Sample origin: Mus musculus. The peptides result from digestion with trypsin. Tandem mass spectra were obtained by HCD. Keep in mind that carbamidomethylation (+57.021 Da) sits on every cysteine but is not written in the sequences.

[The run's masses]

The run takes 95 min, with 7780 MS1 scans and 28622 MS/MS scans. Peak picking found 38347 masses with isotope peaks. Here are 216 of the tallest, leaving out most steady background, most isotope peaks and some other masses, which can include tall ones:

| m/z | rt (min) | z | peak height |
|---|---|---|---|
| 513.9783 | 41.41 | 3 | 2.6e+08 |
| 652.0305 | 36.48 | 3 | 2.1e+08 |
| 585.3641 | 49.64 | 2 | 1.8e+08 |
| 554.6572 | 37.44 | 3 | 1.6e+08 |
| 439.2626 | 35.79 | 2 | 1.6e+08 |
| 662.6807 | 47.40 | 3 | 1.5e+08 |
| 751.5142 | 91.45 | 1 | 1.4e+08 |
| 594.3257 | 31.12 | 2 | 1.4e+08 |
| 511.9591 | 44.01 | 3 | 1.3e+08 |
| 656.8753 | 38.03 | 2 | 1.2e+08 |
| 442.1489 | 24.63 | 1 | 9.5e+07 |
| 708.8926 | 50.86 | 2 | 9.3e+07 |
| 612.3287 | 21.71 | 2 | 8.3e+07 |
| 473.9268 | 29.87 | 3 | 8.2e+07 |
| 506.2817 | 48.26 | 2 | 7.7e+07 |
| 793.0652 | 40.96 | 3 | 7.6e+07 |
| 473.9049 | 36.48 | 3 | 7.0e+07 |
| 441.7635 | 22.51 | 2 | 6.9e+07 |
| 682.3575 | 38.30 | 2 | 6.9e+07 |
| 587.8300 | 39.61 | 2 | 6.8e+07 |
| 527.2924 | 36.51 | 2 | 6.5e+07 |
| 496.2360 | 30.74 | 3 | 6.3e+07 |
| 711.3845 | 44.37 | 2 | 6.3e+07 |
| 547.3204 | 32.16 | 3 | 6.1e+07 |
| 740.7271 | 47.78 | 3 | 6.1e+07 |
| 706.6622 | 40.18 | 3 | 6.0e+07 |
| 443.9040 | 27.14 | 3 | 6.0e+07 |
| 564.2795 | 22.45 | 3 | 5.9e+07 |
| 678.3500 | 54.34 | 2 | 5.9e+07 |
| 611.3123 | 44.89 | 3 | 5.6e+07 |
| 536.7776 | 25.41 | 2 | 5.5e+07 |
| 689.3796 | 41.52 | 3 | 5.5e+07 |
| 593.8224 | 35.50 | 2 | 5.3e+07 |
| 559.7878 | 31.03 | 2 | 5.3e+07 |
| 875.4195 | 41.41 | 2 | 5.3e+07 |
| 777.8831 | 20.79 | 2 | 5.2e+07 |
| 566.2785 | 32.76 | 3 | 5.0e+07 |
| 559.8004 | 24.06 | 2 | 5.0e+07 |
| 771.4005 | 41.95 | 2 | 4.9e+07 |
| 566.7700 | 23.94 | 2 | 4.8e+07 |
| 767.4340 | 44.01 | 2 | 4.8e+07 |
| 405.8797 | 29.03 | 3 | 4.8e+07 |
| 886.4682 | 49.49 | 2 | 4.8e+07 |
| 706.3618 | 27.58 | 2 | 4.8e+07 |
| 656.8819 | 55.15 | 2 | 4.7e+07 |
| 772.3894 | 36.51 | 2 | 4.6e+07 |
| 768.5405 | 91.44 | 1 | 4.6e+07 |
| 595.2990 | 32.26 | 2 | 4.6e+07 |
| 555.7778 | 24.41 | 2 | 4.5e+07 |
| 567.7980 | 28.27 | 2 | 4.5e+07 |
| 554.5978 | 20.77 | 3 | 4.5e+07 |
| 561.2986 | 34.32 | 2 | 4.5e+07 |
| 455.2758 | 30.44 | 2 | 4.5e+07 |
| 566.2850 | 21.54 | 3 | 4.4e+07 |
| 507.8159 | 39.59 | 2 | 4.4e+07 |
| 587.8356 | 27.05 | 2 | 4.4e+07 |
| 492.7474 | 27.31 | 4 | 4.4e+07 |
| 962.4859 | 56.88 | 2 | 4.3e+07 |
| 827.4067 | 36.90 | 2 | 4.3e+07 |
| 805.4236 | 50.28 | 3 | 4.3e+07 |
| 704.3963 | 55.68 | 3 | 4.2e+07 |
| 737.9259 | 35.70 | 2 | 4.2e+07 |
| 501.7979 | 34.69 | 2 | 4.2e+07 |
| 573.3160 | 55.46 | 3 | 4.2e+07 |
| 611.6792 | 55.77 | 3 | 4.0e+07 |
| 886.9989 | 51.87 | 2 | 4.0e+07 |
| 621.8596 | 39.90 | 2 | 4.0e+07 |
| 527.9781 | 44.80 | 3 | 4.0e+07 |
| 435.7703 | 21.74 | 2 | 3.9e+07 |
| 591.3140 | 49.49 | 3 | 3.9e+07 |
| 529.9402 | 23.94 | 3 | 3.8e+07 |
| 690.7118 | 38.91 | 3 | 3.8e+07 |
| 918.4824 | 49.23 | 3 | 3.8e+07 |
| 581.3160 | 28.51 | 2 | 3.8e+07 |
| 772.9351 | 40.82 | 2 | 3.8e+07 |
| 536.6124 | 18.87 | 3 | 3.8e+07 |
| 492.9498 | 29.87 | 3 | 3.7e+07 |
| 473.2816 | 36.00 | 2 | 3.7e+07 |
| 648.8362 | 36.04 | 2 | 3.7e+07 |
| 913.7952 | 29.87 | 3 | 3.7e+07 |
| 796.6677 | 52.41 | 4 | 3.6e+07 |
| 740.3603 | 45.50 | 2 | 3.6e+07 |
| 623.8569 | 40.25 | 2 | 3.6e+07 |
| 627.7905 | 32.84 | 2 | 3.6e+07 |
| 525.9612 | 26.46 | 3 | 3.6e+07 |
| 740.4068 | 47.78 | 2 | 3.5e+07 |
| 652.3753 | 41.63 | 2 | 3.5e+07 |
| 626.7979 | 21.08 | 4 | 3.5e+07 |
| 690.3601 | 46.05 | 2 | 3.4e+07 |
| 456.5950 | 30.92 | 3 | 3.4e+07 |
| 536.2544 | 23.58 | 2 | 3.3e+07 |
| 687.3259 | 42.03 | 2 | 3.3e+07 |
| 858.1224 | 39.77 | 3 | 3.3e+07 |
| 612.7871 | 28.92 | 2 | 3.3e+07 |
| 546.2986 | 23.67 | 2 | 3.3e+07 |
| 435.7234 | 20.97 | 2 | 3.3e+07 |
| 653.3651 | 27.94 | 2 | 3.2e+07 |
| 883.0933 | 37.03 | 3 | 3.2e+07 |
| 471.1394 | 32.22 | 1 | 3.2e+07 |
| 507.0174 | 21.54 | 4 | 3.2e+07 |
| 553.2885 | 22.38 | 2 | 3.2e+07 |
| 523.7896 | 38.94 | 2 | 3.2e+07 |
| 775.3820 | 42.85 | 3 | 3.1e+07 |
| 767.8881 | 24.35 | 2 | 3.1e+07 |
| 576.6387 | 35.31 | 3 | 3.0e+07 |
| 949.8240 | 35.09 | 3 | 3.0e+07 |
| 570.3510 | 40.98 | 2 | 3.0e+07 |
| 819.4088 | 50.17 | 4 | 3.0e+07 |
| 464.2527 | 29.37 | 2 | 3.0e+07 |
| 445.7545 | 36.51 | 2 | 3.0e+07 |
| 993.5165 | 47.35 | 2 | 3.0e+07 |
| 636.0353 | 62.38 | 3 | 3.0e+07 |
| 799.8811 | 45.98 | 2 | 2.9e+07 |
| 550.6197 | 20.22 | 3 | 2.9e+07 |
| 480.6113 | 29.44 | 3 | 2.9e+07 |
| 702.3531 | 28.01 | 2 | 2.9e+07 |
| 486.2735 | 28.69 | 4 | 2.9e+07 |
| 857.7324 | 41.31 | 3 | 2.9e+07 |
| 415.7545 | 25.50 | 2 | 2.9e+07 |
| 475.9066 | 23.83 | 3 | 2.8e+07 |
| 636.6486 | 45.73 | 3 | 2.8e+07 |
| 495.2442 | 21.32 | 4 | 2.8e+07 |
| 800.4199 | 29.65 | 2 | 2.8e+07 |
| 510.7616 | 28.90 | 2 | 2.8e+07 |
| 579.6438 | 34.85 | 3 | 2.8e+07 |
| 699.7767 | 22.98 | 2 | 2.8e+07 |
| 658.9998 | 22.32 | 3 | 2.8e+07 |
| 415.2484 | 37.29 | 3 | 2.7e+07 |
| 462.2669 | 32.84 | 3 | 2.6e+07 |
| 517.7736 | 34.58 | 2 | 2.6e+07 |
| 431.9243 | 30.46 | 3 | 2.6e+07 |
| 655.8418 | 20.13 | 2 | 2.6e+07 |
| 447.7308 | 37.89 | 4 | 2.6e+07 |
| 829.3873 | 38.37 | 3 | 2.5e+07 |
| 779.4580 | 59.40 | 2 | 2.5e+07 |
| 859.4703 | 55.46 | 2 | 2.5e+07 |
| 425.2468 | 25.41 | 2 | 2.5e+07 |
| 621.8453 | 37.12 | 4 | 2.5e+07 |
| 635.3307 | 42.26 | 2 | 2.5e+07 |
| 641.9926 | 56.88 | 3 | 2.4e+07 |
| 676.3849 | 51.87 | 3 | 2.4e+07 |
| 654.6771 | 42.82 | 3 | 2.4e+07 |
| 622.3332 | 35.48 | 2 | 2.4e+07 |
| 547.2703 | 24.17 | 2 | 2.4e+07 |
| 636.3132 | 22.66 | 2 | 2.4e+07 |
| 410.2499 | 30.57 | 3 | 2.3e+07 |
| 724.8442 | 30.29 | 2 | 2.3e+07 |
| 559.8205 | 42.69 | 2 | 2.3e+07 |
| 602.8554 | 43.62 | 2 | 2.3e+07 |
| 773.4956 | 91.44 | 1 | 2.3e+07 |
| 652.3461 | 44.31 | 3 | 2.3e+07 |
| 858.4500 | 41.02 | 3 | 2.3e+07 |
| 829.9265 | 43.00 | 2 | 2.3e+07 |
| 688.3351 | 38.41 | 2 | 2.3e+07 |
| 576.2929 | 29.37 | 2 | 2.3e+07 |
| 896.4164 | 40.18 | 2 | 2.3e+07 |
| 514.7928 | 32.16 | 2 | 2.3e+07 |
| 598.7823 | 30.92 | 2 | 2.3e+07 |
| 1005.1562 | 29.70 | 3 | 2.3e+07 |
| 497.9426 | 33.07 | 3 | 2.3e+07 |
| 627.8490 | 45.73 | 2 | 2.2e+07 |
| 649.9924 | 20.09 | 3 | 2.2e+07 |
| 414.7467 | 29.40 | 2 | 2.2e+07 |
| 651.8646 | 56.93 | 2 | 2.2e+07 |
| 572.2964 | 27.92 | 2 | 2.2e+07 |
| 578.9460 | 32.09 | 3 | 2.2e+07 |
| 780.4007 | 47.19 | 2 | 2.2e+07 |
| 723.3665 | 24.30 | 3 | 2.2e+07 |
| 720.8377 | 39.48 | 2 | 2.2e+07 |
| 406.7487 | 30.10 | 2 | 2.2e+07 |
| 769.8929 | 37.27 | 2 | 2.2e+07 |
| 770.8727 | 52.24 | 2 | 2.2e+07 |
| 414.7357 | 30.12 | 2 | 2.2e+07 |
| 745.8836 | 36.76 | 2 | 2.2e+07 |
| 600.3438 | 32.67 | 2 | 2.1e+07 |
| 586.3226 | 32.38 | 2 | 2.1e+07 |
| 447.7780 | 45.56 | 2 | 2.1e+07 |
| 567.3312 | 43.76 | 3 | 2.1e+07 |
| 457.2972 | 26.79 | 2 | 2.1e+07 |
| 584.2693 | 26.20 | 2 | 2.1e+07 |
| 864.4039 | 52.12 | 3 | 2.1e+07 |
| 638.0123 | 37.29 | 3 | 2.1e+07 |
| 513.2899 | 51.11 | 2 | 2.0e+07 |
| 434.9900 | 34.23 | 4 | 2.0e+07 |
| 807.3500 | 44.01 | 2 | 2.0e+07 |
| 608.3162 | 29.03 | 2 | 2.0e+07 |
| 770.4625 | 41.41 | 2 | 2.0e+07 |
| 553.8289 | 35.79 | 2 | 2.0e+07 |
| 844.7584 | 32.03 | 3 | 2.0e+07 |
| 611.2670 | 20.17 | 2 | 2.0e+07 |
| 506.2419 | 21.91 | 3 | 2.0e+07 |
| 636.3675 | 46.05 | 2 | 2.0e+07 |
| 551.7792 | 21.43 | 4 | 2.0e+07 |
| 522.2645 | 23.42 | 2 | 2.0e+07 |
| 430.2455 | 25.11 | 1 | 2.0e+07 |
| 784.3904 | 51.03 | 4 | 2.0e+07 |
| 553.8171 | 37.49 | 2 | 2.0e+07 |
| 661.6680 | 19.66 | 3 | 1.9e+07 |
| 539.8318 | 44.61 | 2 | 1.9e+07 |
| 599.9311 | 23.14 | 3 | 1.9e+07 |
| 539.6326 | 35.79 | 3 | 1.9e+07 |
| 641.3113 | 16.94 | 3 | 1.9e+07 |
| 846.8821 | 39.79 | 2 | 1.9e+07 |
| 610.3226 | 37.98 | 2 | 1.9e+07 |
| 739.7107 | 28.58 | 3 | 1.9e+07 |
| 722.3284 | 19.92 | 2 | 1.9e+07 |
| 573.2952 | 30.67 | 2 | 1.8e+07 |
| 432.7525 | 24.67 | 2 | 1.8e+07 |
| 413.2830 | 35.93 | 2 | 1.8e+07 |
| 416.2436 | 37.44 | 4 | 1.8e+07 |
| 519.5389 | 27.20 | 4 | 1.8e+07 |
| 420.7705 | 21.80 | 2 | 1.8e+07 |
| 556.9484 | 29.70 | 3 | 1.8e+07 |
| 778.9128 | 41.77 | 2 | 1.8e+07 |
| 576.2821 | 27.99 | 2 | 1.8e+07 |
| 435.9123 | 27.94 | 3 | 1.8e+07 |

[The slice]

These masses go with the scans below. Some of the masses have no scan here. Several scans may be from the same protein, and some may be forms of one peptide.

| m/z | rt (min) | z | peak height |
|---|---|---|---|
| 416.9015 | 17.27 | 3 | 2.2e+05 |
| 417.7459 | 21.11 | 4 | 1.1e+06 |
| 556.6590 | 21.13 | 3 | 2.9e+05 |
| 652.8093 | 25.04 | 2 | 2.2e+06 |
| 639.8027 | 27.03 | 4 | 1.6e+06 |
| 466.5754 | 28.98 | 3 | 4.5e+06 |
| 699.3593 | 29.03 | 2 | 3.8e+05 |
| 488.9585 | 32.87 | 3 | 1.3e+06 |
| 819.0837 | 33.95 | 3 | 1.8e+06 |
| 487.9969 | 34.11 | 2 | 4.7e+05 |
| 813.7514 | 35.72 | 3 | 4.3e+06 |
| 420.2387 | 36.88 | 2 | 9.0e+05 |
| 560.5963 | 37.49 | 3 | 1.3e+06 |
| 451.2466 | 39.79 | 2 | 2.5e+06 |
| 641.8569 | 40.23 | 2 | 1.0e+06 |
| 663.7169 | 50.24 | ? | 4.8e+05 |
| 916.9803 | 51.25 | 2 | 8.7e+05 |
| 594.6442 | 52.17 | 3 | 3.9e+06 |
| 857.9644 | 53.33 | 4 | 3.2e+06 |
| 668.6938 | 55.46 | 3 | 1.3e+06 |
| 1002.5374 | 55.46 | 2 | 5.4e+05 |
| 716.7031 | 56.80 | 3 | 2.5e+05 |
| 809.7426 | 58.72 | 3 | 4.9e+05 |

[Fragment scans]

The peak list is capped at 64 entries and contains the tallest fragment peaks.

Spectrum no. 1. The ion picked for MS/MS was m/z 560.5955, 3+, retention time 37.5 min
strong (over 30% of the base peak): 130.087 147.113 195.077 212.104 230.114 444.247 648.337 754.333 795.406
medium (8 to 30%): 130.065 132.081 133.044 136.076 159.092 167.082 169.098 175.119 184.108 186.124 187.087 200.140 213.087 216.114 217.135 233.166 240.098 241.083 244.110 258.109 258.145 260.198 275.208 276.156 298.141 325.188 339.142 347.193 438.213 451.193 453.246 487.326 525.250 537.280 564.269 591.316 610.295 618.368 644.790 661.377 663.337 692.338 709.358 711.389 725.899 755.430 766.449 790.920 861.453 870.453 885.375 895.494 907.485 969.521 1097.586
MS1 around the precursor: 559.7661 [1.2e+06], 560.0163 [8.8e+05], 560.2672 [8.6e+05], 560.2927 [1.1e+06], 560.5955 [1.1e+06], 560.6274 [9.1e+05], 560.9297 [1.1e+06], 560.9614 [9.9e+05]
Call: NSHVVCGMFGFPAEK [high]
What each peak is:
130.087	y1-NH3
133.044	Imm-C(cam)
147.113	y1
258.145	y2-H2O
276.156	y2
298.141	int(PAE)
339.142	b3
347.193	y3
438.213	b4
444.247	y4
537.280	b5
591.316	y5
648.337	y6
754.333	b7
795.406	y7
885.375	b8
Probably co-isolated: QEPNLQVDHMNLLK, 3+, precursor 560.29. Ions: b2 258.109, y2 260.198, y4 487.326, y5 618.368, y6 755.430, y7 870.453, y8 969.521, y9 1097.586

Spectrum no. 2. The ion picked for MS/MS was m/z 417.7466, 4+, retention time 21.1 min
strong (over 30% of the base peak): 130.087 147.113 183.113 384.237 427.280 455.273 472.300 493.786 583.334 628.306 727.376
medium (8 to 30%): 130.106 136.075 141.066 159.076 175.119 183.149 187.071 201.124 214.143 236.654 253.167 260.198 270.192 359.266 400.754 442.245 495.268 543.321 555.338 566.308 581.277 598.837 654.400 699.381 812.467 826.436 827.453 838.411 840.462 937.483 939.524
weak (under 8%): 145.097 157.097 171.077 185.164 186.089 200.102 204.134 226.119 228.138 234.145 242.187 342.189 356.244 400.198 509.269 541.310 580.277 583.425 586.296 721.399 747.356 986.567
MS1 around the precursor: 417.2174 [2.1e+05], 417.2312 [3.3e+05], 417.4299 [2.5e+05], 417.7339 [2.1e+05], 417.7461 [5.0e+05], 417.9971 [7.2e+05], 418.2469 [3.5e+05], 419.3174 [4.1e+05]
Call: LRGGAQVGEGRVEVLK [high]
What each peak is:
130.087	y1-NH3
147.113	y1
157.097	int(VG)
159.076	int(GE-CO)
186.089	int(GGA)
187.071	int(GE)
200.102	int(AQ)
228.138	b5++
242.187	y2-H2O
253.167	b2-NH3
260.198	y2
270.192	b2
342.189	int(RGGA)
356.244	a4
359.266	y3
384.237	b4
400.198	int(GEGR)
400.754	y7++
427.280	a5
442.245	int(EGRV)
455.273	b5
493.786	y9++
543.321	y10++
555.338	a6
566.308	b6-NH3
583.334	b6
598.837	y11-NH3++
986.567	y9

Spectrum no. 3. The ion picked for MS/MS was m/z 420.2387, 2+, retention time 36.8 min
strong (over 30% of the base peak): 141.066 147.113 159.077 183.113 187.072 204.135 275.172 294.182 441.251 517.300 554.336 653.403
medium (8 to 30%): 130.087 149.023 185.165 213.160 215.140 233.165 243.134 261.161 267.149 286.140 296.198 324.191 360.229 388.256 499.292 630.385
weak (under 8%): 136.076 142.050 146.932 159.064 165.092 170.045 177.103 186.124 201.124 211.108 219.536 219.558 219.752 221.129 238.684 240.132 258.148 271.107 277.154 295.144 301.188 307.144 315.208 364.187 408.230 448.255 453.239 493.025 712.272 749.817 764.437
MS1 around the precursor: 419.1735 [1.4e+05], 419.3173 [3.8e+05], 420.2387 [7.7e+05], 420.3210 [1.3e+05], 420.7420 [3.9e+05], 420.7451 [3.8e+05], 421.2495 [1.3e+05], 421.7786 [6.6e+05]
Call: GEVLFFK [high]
What each peak is:
130.087	y1-NH3
147.113	y1
159.077	a2
185.165	int(VL-CO)
187.072	b2
213.160	int(VL)
233.165	int(LF-CO)
258.148	a3
261.161	int(LF)
267.149	int(FF-CO)
277.154	y2-NH3
286.140	b3
294.182	y2
295.144	int(FF)
360.229	int(VLF)
408.230	int(LFF)
441.251	y3
554.336	y4
653.403	y5
764.437	y6-H2O

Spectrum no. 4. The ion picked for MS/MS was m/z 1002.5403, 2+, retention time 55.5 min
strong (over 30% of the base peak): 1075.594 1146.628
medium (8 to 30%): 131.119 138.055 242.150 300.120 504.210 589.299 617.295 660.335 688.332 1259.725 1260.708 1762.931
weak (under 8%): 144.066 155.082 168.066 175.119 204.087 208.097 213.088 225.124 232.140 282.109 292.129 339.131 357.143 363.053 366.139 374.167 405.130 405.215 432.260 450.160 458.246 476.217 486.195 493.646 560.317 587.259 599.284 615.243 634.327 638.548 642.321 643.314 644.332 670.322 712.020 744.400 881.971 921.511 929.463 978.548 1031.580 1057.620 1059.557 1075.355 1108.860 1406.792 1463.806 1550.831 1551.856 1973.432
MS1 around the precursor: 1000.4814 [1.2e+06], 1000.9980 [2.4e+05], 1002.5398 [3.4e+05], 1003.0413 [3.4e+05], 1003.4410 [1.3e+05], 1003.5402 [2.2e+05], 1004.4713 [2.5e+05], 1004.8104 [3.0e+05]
Call: LQPDSGFLAPGFTLQTVGR [high]
What each peak is:
155.082	int(PG)
175.119	y1
213.088	int(PD)
225.124	b2-NH3
232.140	y2
242.150	b2
282.109	int(PDS-H2O)
292.129	int(SGF)
300.120	int(PDS)
357.143	int(PDSG)
405.215	int(SGFL)
432.260	y4
504.210	int(PDSGF)
560.317	y5
617.295	int(PDSGFL)
881.971	y17++
921.511	y8
929.463	b9
978.548	y9
1075.594	y10
1146.628	y11
1259.725	y12
1406.792	y13
1463.806	y14
1550.831	y15
1762.931	y17

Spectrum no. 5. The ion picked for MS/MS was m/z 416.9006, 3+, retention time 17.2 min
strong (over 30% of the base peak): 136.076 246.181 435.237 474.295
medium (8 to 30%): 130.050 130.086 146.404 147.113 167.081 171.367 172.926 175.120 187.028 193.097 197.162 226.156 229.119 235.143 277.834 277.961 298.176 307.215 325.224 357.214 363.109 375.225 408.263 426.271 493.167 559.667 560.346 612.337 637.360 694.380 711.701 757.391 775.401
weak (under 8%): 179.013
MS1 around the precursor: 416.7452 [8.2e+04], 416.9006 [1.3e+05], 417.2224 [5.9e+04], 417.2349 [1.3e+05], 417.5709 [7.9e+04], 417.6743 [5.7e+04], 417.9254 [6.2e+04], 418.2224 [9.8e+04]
Call: KPVTEGYVEVK [high]
What each peak is:
130.086	y1-NH3
136.076	Imm-Y
147.113	y1
226.156	b2
229.119	int(VE)
246.181	y2
298.176	int(PVT)
307.215	b3-H2O
325.224	b3
357.214	y3-H2O
375.225	y3
408.263	b4-H2O
426.271	b4
474.295	y4
612.337	b6
637.360	y5
694.380	y6
757.391	b7-H2O
775.401	b7

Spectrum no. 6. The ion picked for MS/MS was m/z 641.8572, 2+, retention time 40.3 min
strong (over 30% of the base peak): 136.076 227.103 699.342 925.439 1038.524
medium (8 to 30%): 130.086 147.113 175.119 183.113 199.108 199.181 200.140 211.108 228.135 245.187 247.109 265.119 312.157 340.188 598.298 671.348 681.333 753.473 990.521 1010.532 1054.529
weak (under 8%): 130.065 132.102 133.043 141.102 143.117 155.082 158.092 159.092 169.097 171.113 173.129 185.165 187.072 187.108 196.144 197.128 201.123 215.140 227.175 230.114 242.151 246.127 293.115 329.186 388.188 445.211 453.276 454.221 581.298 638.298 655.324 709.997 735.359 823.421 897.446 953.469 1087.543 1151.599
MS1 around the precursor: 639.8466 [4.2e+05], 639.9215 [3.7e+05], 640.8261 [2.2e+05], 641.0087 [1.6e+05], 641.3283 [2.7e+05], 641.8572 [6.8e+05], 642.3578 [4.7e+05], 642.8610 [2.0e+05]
Call: RGSPEATPELLL [fairly high]
What each peak is:
132.102	y1
227.175	y2-H2O
245.187	y2
340.188	int(PEL)
454.221	b9-H2O++
598.298	b6
671.348	a7
681.333	b7-H2O
699.342	b7
897.446	a9
925.439	b9
1010.532	a10
1038.524	b10
1151.599	b11

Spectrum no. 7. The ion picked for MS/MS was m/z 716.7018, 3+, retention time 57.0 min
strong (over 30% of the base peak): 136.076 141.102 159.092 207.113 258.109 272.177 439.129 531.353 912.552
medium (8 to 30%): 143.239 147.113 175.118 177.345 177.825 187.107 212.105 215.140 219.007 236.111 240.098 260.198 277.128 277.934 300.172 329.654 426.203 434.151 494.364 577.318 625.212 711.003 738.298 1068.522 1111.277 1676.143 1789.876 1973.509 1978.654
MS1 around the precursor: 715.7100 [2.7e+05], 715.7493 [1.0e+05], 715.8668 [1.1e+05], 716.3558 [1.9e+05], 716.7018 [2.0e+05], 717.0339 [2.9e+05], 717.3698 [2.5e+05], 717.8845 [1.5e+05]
Call: LWYCDLQQEPNGITGILK [fairly high]
What each peak is:
136.076	Imm-Y
147.113	y1
159.092	Imm-W
260.198	y2
272.177	a2
300.172	b2
439.129	int(YCD)
531.353	y5
625.212	int(WYCD)
738.298	b5
912.552	y9

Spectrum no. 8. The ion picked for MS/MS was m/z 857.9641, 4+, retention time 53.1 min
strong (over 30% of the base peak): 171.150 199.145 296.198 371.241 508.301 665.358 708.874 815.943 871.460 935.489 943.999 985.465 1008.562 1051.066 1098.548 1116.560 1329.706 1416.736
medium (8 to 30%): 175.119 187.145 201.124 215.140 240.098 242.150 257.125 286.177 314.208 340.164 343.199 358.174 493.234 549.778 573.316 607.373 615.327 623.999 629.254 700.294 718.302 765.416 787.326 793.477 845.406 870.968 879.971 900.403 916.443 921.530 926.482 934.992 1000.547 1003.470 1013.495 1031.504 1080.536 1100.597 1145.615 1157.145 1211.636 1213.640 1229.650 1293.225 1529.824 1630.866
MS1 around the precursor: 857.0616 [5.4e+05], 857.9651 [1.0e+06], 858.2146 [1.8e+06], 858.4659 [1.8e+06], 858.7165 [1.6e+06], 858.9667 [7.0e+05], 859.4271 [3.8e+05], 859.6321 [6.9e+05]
Call: VVSGSGTQEASILVTIQQTLSPSHSQSVVHPVR [high]
What each peak is:
171.150	a2
175.119	y1
187.145	int(TI-CO)
199.145	b2
201.124	int(SI)
215.140	int(TI)
242.150	int(IQ)
257.125	int(QQ)
286.177	b3
296.198	int(SIL-H2O)
314.208	int(SIL)
340.164	int(QQT-H2O)
343.199	b4
358.174	int(QQT)
371.241	y3
508.301	y4
573.316	y10++
607.373	y5
665.358	y12++
708.874	y13++
765.416	y14++
793.477	y7
815.943	y15++
845.406	b9
870.968	y16-H2O++
871.460	y16-NH3++
879.971	y16++
916.443	b10
921.530	y8
934.992	y17-H2O++
935.489	y17-NH3++
943.999	y17++
985.465	b11-H2O
1000.547	y18++
1003.470	b11
1008.562	y9
1051.066	y19++
1098.548	b12-H2O
1100.597	y20++
1116.560	b12
1145.615	y10
1157.145	y21++
1211.636	b13-H2O
1229.650	b13
1329.706	y12
1416.736	y13
1529.824	y14
1630.866	y15

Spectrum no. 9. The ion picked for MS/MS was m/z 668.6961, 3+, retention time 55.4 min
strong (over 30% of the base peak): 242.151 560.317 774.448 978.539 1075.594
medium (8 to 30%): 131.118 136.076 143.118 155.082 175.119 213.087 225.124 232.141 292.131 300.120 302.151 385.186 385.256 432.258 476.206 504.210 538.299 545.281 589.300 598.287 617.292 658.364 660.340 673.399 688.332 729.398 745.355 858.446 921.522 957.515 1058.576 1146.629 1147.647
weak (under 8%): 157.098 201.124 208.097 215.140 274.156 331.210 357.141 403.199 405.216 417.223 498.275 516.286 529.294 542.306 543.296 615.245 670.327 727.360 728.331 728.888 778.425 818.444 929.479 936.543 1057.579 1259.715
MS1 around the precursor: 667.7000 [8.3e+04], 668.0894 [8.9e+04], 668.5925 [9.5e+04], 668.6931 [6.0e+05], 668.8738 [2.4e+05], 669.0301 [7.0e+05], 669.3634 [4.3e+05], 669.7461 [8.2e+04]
The same neutral mass as scan 4, in a different charge state and at about the same time. Shared peaks include scan 4's y2, y4, y5, y8, y9, y10, y11 and y12.
Call: LQPDSGFLAPGFTLQTVGR [high]
What each peak is:
155.082	int(PG)
157.098	int(VG)
175.119	y1
201.124	int(TV)
213.087	int(PD)
215.140	int(TL)
225.124	b2-NH3
232.141	y2
242.151	b2
292.131	int(SGF)
300.120	int(PDS)
302.151	int(PGF)
331.210	y3
357.141	int(PDSG)
403.199	int(PGFT)
405.216	int(SGFL)
432.258	y4
504.210	int(PDSGF)
516.286	int(PGFTL)
529.294	y10-H2O++
538.299	y10++
542.306	y5-H2O
560.317	y5
598.287	b6
617.292	int(PDSGFL)
673.399	y6
728.331	b7-NH3
745.355	b7
774.448	y7
858.446	b8
921.522	y8
929.479	b9
978.539	y9
1057.579	y10-H2O
1075.594	y10
1146.629	y11
1259.715	y12

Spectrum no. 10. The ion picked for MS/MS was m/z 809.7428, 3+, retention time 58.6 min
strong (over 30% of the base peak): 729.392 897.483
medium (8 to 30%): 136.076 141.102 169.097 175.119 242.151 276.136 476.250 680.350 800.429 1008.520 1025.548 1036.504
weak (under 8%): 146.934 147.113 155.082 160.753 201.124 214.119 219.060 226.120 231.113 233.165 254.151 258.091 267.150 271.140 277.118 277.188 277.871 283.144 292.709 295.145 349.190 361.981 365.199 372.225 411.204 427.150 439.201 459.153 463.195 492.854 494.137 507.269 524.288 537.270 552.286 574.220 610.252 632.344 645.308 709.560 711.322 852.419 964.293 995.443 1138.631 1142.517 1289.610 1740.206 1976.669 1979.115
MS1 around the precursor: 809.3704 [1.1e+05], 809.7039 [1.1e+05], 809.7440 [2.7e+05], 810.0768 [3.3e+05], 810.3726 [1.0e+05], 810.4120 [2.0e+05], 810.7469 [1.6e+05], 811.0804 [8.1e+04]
Call: GAFYLQGEEFFIQPAPGVATER [high]
What each peak is:
136.076	Imm-Y
141.102	int(PA-CO)
155.082	int(PG)
169.097	int(PA)
175.119	y1
226.120	int(QP)
242.151	int(LQ)
254.151	int(PGV)
267.150	int(FF-CO)
276.136	b3
277.118	int(EF)
295.145	int(FF)
365.199	y7++
411.204	a4
439.201	b4
476.250	y4
524.288	a5
537.270	int(EFFI)
552.286	b5
632.344	y6
680.350	b6
729.392	y7
800.429	y8
897.483	y9
995.443	b9
1008.520	y10-NH3
1025.548	y10
1138.631	y11
1142.517	b10

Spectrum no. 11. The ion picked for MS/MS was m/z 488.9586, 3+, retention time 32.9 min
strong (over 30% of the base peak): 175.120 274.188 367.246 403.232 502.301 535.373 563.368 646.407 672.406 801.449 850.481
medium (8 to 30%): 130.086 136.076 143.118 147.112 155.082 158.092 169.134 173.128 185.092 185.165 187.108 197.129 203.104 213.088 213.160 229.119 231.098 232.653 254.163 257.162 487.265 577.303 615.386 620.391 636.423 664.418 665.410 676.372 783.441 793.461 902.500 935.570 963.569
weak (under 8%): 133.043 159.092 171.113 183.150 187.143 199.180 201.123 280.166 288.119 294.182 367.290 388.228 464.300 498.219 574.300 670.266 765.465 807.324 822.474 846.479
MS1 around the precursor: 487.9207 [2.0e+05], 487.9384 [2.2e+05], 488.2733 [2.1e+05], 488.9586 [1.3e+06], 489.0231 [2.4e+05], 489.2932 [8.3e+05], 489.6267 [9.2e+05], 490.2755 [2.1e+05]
Call: RPLPVTEGLVEVR [high]
What each peak is:
143.118	int(GL-CO)
158.092	y1-NH3
169.134	int(PV-CO)
171.113	int(GL)
173.128	int(VT-CO)
175.120	y1
185.165	int(LV-CO)
197.129	int(PV)
201.123	int(VT)
203.104	int(TE-CO)
213.088	int(TE-H2O)
213.160	int(LV)
229.119	int(VE)
231.098	int(TE)
232.653	b4++
254.163	b2
257.162	y2-NH3
274.188	y2
288.119	int(TEG)
367.246	b3
388.228	b7-H2O++
403.232	y3
464.300	b4
502.301	y4
535.373	a5
563.368	b5
615.386	y5
636.423	a6
646.407	b6-H2O
664.418	b6
672.406	y6
765.465	a7
783.441	y7-H2O
793.461	b7
801.449	y7
850.481	b8
902.500	y8
935.570	a9
963.569	b9

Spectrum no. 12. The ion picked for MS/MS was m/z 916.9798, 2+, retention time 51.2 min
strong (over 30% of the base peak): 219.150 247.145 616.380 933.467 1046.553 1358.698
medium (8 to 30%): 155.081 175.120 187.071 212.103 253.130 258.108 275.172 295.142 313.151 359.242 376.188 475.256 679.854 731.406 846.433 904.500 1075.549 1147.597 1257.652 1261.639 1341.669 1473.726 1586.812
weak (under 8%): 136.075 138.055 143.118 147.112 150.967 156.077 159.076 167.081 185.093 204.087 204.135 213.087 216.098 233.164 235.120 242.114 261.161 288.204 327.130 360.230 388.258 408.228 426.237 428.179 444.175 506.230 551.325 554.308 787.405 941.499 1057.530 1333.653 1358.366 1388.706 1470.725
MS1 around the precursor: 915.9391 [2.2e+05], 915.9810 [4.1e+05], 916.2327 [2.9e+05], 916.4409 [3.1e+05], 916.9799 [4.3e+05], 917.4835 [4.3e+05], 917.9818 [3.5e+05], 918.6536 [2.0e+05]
Call: VFLDPNTLSDDGTVALR [high]
What each peak is:
159.076	int(GT)
175.120	y1
185.093	int(DP-CO)
212.103	int(PN)
213.087	int(DP)
216.098	int(NT)
219.150	a2
233.164	int(FL-CO)
247.145	b2
261.161	int(FL)
288.204	y2
295.142	int(PNT-H2O)
313.151	int(PNT)
327.130	int(DPN)
359.242	y3
360.230	b3
376.188	int(FLD)
426.237	int(PNTL)
428.179	int(DPNT)
475.256	b4
616.380	y6
679.854	y13++
731.406	y7
787.405	b7
846.433	y8
933.467	y9
1046.553	y10
1147.597	y11
1261.639	y12
1341.669	y13-NH3
1358.698	y13
1473.726	y14
1586.812	y15

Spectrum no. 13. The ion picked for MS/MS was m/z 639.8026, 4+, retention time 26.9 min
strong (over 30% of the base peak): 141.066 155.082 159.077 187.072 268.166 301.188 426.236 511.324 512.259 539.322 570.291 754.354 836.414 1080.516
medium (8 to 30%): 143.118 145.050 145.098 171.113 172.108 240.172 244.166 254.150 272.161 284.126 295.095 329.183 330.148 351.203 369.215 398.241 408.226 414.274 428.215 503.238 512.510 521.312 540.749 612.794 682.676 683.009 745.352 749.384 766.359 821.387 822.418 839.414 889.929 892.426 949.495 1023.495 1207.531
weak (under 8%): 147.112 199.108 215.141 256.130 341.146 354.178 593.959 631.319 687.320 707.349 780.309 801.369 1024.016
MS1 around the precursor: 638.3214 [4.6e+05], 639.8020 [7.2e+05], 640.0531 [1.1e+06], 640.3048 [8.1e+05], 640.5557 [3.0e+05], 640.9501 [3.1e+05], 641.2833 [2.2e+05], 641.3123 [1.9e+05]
Call: no reliable match

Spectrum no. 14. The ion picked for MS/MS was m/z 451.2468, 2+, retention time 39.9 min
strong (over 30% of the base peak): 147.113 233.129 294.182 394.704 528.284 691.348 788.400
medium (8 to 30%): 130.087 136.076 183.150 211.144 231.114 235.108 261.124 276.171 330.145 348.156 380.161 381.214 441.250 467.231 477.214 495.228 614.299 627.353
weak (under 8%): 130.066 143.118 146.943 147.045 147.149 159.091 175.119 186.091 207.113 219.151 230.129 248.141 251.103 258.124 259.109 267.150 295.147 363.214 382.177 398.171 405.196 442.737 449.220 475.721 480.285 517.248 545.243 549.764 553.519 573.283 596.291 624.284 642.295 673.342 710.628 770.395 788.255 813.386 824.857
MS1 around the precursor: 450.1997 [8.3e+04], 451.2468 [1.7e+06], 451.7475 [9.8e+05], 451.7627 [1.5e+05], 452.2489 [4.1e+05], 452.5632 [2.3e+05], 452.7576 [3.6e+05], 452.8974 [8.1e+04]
Call: IPYSFFK [high]
What each peak is:
130.087	y1-NH3
136.076	Imm-Y
147.113	y1
183.150	a2
207.113	int(SF-CO)
211.144	b2
233.129	int(PY-CO)
235.108	int(SF)
251.103	int(YS)
261.124	int(PY)
267.150	int(FF-CO)
276.171	y2-H2O
294.182	y2
295.147	int(FF)
330.145	int(PYS-H2O)
348.156	int(PYS)
380.161	int(YSF-H2O)
382.177	int(SFF)
394.704	y6++
398.171	int(YSF)
441.250	y3
442.737	precursor-NH3++
495.228	int(PYSF)
528.284	y4
545.243	int(YSFF)
642.295	int(PYSFF)
673.342	y5-H2O
691.348	y5
770.395	y6-H2O
788.400	y6

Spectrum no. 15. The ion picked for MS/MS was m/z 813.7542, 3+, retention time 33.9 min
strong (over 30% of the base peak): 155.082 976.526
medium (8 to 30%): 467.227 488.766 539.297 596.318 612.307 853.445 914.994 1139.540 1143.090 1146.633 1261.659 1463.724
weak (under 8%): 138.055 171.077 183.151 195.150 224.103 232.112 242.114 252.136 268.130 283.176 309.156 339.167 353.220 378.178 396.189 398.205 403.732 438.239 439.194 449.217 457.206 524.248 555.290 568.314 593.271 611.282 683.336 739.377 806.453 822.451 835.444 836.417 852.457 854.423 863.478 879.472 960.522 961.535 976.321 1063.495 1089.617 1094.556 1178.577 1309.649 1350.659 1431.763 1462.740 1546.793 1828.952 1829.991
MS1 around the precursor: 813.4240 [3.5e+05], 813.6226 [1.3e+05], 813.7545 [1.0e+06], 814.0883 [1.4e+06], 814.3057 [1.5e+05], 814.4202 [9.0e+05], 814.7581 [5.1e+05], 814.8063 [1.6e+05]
Call: not identified

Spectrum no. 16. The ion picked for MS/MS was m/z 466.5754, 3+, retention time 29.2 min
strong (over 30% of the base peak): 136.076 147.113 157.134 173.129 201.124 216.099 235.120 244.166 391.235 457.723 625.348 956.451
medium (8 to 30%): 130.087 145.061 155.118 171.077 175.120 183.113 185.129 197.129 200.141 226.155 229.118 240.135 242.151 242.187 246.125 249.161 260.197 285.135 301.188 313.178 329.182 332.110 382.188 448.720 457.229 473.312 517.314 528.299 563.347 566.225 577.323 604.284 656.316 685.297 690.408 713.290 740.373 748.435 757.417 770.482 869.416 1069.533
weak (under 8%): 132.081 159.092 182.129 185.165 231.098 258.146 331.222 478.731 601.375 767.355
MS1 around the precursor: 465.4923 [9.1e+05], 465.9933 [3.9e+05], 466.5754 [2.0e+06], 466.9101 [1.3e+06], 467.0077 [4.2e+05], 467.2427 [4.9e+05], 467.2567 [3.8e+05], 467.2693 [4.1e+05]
Call: LSGALSEDPHFPK [high]
What each peak is:
130.087	y1-NH3
145.061	int(SG)
147.113	y1
157.134	int(AL-CO)
173.129	a2
183.113	b2-H2O
185.129	int(AL)
201.124	b2
216.099	int(SGA)
226.155	y2-H2O
235.120	int(PH)
240.135	b3-H2O
242.151	int(GAL)
244.166	y2
258.146	b3
285.135	int(HF)
301.188	a4
313.178	y5++
329.182	b4
332.110	int(SED)
382.188	int(PHF)
391.235	y3
478.731	y8++
528.299	y4
625.348	y5
740.373	y6
869.416	y7
956.451	y8
1069.533	y9

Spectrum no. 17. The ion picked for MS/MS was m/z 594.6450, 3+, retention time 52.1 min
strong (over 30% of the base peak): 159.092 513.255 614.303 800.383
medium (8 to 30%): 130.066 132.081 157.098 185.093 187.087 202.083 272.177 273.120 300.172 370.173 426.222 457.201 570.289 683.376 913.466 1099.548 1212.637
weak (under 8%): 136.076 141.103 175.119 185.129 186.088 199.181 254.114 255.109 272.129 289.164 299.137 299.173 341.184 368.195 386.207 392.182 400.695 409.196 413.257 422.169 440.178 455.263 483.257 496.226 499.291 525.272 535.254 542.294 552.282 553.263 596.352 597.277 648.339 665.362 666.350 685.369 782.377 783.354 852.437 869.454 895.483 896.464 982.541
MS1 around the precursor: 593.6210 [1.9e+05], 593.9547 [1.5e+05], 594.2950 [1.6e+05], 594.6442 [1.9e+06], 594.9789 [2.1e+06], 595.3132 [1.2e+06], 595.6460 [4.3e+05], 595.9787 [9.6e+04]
Call: SPSNAILWLWTSHNR [high]
What each peak is:
157.098	a2
159.092	Imm-W
175.119	y1
185.093	b2
185.129	int(AI)
186.088	int(NA)
202.083	int(SN)
254.114	b3-H2O
255.109	int(SNA-H2O)
272.129	b3
272.177	int(LW-CO)
273.120	int(SNA)
289.164	y2
299.137	int(PSN)
299.173	int(NAI)
300.172	int(LW)
370.173	int(PSNA)
386.207	int(SNAI)
392.182	y6-NH3++
400.695	y6++
409.196	y3-NH3
413.257	int(ILW)
426.222	y3
440.178	b5-NH3
457.201	b5
483.257	int(PSNAI)
496.226	y4-NH3
513.255	y4
542.294	a6
552.282	b6-H2O
553.263	b6-NH3
570.289	b6
597.277	y5-NH3
614.303	y5
665.362	b7-H2O
666.350	b7-NH3
683.376	b7
782.377	y6-H2O
783.354	y6-NH3
800.383	y6
852.437	b8-NH3
869.454	b8
913.466	y7
982.541	b9
1099.548	y8
1212.637	y9

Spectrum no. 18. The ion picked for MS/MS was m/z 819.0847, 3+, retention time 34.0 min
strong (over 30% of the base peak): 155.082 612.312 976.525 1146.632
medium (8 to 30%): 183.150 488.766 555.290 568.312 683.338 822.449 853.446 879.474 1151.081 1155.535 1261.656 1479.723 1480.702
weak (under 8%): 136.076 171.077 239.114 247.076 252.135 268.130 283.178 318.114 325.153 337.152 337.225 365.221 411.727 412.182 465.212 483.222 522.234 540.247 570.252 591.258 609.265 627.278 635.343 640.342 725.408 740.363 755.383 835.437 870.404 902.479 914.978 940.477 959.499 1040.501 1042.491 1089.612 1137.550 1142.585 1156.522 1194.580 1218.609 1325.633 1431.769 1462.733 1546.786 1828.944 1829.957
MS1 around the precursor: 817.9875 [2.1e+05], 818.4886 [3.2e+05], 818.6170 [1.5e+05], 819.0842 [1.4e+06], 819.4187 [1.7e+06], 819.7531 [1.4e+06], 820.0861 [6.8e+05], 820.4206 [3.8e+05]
Call: no reliable match

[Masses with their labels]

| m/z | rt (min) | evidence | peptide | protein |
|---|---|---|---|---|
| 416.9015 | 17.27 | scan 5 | KPVTEGYVEVK | Loxl2 |
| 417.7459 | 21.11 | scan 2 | LRGGAQVGEGRVEVLK | Loxl2 |
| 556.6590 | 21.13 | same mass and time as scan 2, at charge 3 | LRGGAQVGEGRVEVLK | Loxl2 |
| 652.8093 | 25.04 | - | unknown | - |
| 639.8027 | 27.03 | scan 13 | unknown | - |
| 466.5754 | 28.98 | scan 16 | LSGALSEDPHFPK | Qsox1 |
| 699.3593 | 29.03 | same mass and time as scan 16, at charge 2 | LSGALSEDPHFPK | Qsox1 |
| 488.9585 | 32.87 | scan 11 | RPLPVTEGLVEVR | Loxl3 |
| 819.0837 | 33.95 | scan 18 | unknown | - |
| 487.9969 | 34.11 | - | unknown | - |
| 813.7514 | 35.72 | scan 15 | unknown | - |
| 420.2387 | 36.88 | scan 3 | GEVLFFK | Mmp3 (or a close relative) |
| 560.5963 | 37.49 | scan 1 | NSHVVCGMFGFPAEK | Loxl2 |
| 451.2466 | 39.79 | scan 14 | IPYSFFK | Qsox1 |
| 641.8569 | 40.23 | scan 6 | RGSPEATPELLL | a variant or close relative of Qsox1 |
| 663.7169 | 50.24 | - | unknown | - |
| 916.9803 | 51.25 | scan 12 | VFLDPNTLSDDGTVALR | Prep |
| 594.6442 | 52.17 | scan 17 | SPSNAILWLWTSHNR | Qsox1 |
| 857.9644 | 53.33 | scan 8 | VVSGSGTQEASILVTIQQTLSPSHSQSVVHPVR | Hspg2 |
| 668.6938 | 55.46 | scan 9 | LQPDSGFLAPGFTLQTVGR | Adamts1 |
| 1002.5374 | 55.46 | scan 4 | LQPDSGFLAPGFTLQTVGR | Adamts1 |
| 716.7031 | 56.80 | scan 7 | LWYCDLQQEPNGITGILK | Prep |
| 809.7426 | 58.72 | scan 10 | GAFYLQGEEFFIQPAPGVATER | Adamts1 |

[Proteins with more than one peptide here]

- Scans 1, 2 and 5: 3 peptides of Lysyl oxidase homolog 2 (Loxl2, P58022). These scans cover residues 202-212, 229-243 and 331-346 of its 776 residues.
- Scans 4, 9 and 10: 2 peptides of A disintegrin and metalloproteinase with thrombospondin motifs 1 (Adamts1, P97857). These scans cover residues 94-112 and 154-175 of its 968 residues.
- Scans 6, 14, 16 and 17: 4 peptides of Sulfhydryl oxidase 1 (Qsox1, Q8BND5) or of its close relatives.
- Scans 7 and 12: 2 peptides of Prolyl endopeptidase (Prep, Q9QUR6). These scans cover residues 112-128 and 261-278 of its 710 residues.